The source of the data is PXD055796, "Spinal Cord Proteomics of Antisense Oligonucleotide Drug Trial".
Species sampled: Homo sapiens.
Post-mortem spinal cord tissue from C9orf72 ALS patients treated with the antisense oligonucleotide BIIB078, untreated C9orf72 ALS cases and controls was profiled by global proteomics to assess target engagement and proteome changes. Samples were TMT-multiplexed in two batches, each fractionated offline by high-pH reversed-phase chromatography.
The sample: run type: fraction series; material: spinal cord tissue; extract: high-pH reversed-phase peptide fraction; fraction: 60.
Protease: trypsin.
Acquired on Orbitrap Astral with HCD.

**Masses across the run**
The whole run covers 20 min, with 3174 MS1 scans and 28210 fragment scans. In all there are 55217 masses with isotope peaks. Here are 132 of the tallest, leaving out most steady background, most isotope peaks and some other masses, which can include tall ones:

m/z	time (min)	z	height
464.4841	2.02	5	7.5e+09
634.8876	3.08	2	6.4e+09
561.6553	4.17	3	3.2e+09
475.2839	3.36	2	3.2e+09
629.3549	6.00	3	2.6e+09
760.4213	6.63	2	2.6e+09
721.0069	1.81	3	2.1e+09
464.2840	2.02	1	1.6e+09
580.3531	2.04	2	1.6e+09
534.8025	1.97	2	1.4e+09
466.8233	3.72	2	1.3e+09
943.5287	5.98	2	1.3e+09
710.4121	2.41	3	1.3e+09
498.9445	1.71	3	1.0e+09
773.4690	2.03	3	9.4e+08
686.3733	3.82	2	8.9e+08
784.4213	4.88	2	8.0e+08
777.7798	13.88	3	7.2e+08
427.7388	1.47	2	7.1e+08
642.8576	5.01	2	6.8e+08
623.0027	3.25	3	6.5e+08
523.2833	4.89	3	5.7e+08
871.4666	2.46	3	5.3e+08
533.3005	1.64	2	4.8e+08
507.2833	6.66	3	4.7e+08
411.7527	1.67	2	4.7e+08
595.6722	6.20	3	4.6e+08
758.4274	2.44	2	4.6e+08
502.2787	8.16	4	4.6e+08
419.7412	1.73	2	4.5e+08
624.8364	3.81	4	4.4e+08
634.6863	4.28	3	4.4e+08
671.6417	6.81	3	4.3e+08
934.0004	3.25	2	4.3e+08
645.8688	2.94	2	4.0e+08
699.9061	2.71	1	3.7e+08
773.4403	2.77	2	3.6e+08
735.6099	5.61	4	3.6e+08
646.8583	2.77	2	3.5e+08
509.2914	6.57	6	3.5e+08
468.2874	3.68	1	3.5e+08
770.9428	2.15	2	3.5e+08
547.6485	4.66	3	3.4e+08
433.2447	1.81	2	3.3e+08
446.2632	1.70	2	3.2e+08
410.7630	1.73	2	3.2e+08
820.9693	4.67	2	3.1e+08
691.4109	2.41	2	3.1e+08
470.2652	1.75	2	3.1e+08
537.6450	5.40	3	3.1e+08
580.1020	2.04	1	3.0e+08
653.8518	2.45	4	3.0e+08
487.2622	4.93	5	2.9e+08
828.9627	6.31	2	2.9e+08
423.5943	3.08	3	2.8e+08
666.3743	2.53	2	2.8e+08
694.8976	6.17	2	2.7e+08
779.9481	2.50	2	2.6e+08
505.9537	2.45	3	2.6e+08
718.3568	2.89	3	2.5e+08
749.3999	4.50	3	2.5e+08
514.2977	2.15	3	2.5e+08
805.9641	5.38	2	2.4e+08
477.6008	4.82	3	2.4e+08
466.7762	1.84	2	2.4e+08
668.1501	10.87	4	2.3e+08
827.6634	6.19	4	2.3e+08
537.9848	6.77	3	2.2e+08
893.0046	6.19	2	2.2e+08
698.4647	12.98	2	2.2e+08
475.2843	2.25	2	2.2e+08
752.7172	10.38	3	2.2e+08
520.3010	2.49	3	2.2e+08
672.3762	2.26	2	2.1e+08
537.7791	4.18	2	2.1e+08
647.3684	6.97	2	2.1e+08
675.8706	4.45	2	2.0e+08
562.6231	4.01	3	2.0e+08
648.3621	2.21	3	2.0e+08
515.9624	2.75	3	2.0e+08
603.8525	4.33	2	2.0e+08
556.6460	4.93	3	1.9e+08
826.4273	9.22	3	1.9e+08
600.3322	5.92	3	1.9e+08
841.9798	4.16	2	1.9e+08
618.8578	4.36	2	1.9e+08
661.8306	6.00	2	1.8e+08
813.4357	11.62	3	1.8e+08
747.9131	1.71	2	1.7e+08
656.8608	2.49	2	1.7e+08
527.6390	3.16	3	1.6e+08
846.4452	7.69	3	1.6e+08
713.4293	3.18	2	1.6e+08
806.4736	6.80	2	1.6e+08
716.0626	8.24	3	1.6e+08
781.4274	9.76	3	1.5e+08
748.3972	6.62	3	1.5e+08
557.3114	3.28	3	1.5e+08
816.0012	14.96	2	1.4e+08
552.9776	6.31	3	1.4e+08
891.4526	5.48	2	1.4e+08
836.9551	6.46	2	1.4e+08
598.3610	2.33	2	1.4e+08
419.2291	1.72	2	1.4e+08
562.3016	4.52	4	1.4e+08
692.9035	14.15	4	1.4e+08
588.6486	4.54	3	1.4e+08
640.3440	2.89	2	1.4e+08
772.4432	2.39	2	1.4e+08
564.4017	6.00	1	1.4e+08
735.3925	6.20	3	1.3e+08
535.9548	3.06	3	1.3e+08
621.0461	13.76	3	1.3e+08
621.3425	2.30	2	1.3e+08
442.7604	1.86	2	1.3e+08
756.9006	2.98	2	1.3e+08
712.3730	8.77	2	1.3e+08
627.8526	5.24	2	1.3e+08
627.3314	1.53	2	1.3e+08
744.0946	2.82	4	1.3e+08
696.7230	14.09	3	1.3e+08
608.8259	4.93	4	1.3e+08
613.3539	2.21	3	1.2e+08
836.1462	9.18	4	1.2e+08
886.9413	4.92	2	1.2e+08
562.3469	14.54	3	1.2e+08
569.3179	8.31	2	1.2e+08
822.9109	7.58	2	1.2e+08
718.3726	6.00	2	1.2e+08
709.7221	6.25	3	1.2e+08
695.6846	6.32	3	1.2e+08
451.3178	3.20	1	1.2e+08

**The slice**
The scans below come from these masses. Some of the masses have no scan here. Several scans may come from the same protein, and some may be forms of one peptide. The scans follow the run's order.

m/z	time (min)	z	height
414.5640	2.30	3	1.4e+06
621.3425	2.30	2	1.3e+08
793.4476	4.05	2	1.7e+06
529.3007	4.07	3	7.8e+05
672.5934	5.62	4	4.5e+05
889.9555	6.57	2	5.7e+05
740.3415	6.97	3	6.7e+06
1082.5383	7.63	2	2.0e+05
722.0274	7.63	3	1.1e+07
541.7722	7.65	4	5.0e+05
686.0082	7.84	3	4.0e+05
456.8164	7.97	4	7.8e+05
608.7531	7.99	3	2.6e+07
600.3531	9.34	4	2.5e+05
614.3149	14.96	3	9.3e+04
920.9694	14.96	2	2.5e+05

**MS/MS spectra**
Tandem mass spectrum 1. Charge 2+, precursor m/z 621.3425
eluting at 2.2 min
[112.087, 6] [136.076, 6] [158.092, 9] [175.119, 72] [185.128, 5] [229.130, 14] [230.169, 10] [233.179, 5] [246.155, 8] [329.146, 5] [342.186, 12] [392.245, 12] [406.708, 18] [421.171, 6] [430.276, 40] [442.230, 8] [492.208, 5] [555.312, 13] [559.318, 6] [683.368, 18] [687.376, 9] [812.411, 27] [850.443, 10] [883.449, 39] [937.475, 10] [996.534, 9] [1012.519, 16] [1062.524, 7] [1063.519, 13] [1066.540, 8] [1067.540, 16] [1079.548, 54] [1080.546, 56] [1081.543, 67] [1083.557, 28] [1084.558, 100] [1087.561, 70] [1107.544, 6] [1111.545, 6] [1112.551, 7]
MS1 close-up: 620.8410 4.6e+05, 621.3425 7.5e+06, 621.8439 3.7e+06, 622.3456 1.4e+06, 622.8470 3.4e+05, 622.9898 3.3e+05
Sequences that fit: {"[+304.2071]-TYNEALAR": "very strong, 99%"}
Protein: Protein unc-13 homolog D (UNC13D, Q70J99)
Matched peaks: 175.119 is y1, 430.276 is y4, 883.449 is b5, 812.411 is b4, 683.368 is b3, 229.130 is y2-NH3, 996.534 is b6, 158.092 is y1-NH3, 246.155 is y2, 559.318 is y5, 136.076 is imm(Y), 112.087 is imm(R-NH3)

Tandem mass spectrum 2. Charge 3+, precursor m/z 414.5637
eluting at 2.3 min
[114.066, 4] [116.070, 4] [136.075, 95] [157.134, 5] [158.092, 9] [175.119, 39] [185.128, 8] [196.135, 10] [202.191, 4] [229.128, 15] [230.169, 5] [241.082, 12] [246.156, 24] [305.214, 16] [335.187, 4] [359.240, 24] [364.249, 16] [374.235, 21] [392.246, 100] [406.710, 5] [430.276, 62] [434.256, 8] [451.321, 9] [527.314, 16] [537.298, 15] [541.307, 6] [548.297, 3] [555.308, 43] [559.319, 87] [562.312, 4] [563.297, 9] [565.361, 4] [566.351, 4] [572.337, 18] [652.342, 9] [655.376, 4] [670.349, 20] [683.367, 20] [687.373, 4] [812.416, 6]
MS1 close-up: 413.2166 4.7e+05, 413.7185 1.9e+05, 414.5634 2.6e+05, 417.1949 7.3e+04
The same neutral mass as scan 1, at another charge and at about the same time. Recurring here: that scan's b3, b4, y1, y2, y4 and y5.
Sequences that fit: {"[+304.2071]-TYNEALAR": "very strong, 99%"}
Protein: Protein unc-13 homolog D (UNC13D, Q70J99)
Matched peaks: 136.075 is imm(Y), 559.319 is y5, 430.276 is y4, 175.119 is y1, 359.240 is y3, 246.156 is y2, 683.367 is b3, 305.214 is tag ion, 229.128 is y2-NH3, 158.092 is y1-NH3, 185.128 is internal-AL, 541.307 is y5-H2O, 812.416 is b4, 157.134 is internal-AL-CO, 655.376 is a3

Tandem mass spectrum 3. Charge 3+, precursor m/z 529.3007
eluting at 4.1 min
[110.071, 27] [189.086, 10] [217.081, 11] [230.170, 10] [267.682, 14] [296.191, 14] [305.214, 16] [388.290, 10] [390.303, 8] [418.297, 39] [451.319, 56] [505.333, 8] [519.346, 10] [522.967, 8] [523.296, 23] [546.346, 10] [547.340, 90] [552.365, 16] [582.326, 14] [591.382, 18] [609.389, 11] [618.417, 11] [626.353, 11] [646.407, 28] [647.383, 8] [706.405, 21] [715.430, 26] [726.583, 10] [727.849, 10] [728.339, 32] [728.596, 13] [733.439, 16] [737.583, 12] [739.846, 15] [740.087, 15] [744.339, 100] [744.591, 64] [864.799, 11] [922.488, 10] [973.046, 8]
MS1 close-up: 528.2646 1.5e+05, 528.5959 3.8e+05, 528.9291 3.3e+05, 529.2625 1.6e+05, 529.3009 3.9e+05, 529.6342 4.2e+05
Sequences that fit: {"[+304.2071]-IEVSEDGTK[+304.2071]": "very strong, 99%"}
Protein: Glia-derived nexin (SERPINE2, P07093)
Matched peaks: 547.340 is b2, 451.319 is y1, 418.297 is b1, 646.407 is b3, 715.430 is b4-H2O, 523.296 is parent-H2O(3+), 706.405 is y4-H2O, 591.382 is y3-H2O, 305.214 is tag ion, 552.365 is y2, 733.439 is b4, 267.682 is y2-H2O(2+), 296.191 is y3-H2O(2+), 217.081 is internal-SE, 618.417 is a3, 609.389 is y3, 189.086 is internal-SE-CO, 519.346 is a2, 390.303 is a1

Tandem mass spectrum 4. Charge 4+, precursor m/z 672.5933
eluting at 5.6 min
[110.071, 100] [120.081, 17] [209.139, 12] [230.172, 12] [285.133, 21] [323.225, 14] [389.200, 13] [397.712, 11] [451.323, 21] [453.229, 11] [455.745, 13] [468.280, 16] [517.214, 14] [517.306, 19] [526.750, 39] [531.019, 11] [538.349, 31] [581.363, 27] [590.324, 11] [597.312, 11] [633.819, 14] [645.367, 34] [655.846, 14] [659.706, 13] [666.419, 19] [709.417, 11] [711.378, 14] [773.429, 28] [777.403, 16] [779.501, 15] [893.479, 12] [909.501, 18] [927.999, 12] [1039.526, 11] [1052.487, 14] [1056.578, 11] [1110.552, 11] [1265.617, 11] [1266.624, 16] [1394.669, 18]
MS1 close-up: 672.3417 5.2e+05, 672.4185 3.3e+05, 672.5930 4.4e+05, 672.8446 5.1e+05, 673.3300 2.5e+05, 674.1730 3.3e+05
Sequences that fit: {"[+304.2071]-YLQEAFHVEPEEHQQTLQR with an M+1 precursor": "very strong, 99%"}
Protein: Protein unc-13 homolog D (UNC13D, Q70J99)
Matched peaks: 110.071 is imm(H), 645.367 is y5, 773.429 is y6, 581.363 is b2, 285.133 is internal-FH, 517.306 is y4, 909.501 is b5, 1394.669 is y11, 120.081 is imm(F), 468.280 is b1, 1266.624 is y10 M+1, 711.378 is b9(2+), 455.745 is y7(2+), 709.417 is b3, 1039.526 is y8, 597.312 is b7(2+), 1056.578 is b6, 1265.617 is y10

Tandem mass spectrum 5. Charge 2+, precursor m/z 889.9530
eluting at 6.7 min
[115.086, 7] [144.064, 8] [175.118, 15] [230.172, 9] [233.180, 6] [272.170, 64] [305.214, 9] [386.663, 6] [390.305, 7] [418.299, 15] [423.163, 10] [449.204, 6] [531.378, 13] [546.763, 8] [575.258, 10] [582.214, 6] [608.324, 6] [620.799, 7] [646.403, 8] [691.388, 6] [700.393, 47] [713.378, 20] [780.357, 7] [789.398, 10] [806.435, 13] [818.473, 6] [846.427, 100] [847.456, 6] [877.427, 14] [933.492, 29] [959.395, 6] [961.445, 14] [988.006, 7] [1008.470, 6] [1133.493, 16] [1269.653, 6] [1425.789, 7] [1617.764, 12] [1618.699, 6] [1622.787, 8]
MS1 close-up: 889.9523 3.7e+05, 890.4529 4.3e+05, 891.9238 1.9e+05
Sequences that fit: {"[+304.2071]-LLDGDDGPLRC[+47.9847]PR": "strong, 90%"}
Protein: Copine-6 (CPNE6, O95741)
Matched peaks: 846.427 is y7, 272.170 is y2, 933.492 is b6, 1133.493 is y10, 175.118 is y1, 418.299 is b1, 961.445 is y8, 531.378 is b2, 423.163 is y3, 789.398 is y6, 305.214 is tag ion, 646.403 is b3, 390.305 is a1

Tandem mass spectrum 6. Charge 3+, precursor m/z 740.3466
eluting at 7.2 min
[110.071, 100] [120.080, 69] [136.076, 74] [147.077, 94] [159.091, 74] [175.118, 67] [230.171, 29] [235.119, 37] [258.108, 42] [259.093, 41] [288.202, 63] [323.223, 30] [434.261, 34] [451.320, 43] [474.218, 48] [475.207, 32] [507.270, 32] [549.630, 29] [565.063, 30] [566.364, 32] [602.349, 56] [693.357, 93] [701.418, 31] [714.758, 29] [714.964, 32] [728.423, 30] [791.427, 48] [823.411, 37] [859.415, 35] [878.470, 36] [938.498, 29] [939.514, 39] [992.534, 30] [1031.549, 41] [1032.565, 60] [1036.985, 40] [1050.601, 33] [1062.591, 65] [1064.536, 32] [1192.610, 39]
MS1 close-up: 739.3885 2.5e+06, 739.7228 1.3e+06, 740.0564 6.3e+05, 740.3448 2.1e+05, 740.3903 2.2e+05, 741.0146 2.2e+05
Sequences that fit: {"[+304.2071]-DSWWSSGLQHEQPTEQ": "strong, 90%"}
Protein: Inositol 1,4,5-triphosphate receptor associated 1 (IRAG1, Q9Y6F6)
Matched peaks: 110.071 is imm(H), 147.077 is y1, 693.357 is b3, 159.091 is imm(W), 474.218 is y4, 258.108 is y2-H2O, 259.093 is y2-NH3, 1036.985 is b15(2+), 507.270 is b2

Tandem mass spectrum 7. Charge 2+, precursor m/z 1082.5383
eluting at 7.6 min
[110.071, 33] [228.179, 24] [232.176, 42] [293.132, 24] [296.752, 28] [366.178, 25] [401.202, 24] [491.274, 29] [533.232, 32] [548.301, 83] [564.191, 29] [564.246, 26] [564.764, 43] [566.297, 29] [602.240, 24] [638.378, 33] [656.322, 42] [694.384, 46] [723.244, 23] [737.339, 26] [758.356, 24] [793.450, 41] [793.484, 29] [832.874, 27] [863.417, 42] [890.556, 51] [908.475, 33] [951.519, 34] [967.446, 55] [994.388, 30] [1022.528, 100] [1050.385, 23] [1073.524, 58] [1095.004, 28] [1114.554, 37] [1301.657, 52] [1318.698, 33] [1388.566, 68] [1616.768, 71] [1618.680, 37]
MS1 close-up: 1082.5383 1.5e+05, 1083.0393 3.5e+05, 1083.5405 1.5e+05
Sequences that fit: {"[+304.2071]-QDWEHAANDVSFATIR": "strong, 90%"}
Protein: Signal transducer and activator of transcription 1-alpha/beta (STAT1, P42224)
Matched peaks: 1022.528 is y9, 548.301 is b2, 1616.768 is y14, 1073.524 is parent-H2O(2+), 1301.657 is y12, 694.384 is y6, 863.417 is b4, 793.450 is y7, 110.071 is imm(H), 908.475 is y8

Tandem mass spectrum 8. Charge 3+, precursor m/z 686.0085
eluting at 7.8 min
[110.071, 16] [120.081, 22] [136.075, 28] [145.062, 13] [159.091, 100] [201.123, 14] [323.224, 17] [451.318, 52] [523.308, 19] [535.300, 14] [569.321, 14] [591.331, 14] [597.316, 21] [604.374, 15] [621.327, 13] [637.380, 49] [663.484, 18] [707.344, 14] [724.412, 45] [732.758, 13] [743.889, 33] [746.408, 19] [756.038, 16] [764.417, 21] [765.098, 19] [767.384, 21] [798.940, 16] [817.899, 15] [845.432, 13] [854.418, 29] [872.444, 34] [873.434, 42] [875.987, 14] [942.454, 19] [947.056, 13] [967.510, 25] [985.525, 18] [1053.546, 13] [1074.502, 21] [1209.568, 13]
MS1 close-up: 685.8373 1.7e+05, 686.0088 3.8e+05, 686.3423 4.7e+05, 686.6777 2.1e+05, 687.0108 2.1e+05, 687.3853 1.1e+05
Sequences that fit: {"[+304.2071]-EYFESWGESGEK[+304.2071]": "strong, 90%"}
Protein: Lanosterol 14-alpha demethylase (CYP51A1, Q16850)
Matched peaks: 159.091 is imm(W), 451.318 is y1, 637.380 is y3, 724.412 is y4, 873.434 is b4, 136.075 is imm(Y), 120.081 is imm(F), 597.316 is b2, 942.454 is b5-H2O, 569.321 is a2, 145.062 is internal-SG, 845.432 is a4

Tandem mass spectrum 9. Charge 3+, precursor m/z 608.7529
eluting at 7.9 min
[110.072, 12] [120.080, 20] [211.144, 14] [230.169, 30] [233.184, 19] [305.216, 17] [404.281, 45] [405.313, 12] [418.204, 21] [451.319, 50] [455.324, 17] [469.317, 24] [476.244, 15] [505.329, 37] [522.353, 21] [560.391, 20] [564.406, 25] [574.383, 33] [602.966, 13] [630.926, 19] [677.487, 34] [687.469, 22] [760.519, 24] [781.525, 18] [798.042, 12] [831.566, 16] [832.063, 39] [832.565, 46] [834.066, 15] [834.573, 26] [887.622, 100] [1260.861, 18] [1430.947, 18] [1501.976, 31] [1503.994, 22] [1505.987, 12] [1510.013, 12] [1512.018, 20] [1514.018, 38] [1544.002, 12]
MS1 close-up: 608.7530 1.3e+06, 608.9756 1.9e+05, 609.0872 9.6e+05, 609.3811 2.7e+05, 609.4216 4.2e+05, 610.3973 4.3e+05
Sequences that fit: {"[+304.2071]-VTK[+304.2071]PLLLK[+304.2071]": "very strong, 99%"}
Protein: Copine-6 (CPNE6, O95741)
Matched peaks: 887.622 is y5, 451.319 is y1, 404.281 is b1, 505.329 is b2, 677.487 is y3, 574.383 is b5(2+), 564.406 is y2, 469.317 is b3(2+), 687.469 is b7(2+), 630.926 is b6(2+), 1260.861 is b6, 305.216 is tag ion, 211.144 is internal-PL

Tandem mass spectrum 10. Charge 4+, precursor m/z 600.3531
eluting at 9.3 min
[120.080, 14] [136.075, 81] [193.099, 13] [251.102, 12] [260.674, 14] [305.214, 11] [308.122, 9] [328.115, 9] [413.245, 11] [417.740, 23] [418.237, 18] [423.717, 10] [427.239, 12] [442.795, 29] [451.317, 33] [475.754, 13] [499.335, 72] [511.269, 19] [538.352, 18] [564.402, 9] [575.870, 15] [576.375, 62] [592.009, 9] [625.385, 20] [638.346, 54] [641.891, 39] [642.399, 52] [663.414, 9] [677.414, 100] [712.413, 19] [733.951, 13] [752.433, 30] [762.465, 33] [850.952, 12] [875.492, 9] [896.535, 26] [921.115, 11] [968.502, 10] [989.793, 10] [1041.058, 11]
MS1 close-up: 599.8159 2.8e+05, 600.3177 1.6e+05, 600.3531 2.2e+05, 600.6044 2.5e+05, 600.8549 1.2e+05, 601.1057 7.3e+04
Sequences that fit: {"[+304.2071]-K[+304.2071]FLPGMAIGYSSSK[+304.2071]": "very strong, 99%"}
Protein: Spermidine synthase (SRM, P19623)
Matched peaks: 677.414 is b7(2+), 136.075 is imm(Y), 499.335 is b3(2+), 576.375 is b5(2+), 641.891 is b6(2+), 451.317 is y1, 762.465 is b9(2+), 442.795 is b2(2+), 625.385 is y3, 712.413 is y4, 538.352 is y2, 260.674 is y2-H2O(2+), 120.080 is imm(F), 733.951 is b8(2+), 251.102 is internal-YS, 305.214 is tag ion, 308.122 is internal-GYS

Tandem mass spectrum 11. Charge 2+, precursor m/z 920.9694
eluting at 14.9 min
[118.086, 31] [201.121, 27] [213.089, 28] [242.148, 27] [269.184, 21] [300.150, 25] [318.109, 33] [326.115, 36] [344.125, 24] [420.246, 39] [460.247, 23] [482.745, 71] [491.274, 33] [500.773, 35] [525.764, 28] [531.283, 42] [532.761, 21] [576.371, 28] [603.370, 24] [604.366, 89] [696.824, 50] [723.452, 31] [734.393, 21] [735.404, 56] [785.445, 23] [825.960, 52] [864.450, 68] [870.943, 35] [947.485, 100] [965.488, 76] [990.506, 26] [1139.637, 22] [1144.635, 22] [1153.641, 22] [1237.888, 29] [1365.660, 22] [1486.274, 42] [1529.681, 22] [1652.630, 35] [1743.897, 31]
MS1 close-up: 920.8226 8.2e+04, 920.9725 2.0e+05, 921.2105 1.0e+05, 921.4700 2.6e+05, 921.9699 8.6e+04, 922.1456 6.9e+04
Sequences that fit: {"[+304.2071]-DAIMETMADQIVTV": "very strong, 99%"}
Protein: Syntaxin-binding protein 3 (STXBP3, O00186)
Matched peaks: 947.485 is b6-H2O, 604.366 is b3, 965.488 is b6, 864.450 is b5, 735.404 is b4, 420.246 is b1, 318.109 is internal-MAD, 491.274 is b2, 118.086 is y1, 576.371 is a3, 201.121 is y2-H2O

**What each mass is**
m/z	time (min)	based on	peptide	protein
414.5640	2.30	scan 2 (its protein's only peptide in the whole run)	[+304.2071]-TYNEALAR	UNC13D (rests on one peptide)
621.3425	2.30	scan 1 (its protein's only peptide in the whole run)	[+304.2071]-TYNEALAR	UNC13D (rests on one peptide)
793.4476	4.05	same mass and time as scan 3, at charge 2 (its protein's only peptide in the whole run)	[+304.2071]-IEVSEDGTK[+304.2071]	SERPINE2 (rests on one peptide)
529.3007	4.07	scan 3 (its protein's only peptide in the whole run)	[+304.2071]-IEVSEDGTK[+304.2071]	SERPINE2 (rests on one peptide)
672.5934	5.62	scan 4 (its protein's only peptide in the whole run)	[+304.2071]-YLQEAFHVEPEEHQQTLQR with an M+1 precursor	UNC13D (rests on one peptide)
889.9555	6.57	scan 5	[+304.2071]-LLDGDDGPLRC[+47.9847]PR	CPNE6
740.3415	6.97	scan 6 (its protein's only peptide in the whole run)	[+304.2071]-DSWWSSGLQHEQPTEQ	IRAG1 (rests on one peptide)
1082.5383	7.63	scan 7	[+304.2071]-QDWEHAANDVSFATIR	STAT1
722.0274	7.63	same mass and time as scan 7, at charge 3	[+304.2071]-QDWEHAANDVSFATIR	STAT1
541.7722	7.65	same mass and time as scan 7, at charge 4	[+304.2071]-QDWEHAANDVSFATIR	STAT1
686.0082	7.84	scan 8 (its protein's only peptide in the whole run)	[+304.2071]-EYFESWGESGEK[+304.2071]	CYP51A1 (rests on one peptide)
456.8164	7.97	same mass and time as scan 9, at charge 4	[+304.2071]-VTK[+304.2071]PLLLK[+304.2071]	CPNE6
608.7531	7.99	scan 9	[+304.2071]-VTK[+304.2071]PLLLK[+304.2071]	CPNE6
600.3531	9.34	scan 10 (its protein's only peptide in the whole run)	[+304.2071]-K[+304.2071]FLPGMAIGYSSSK[+304.2071]	SRM (rests on one peptide)
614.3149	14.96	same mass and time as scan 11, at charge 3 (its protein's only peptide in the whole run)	[+304.2071]-DAIMETMADQIVTV	STXBP3 (rests on one peptide)
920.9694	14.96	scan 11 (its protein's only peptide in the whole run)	[+304.2071]-DAIMETMADQIVTV	STXBP3 (rests on one peptide)

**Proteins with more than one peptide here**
- Scans 1, 2 and 4: 2 peptides of Protein unc-13 homolog D (UNC13D, Q70J99). These scans cover residues 84-102 and 600-607 of its 1090 residues.
- Scans 5 and 9: 2 peptides of Copine-6 (CPNE6, O95741). These scans cover residues 123-130 and 481-493 of its 557 residues.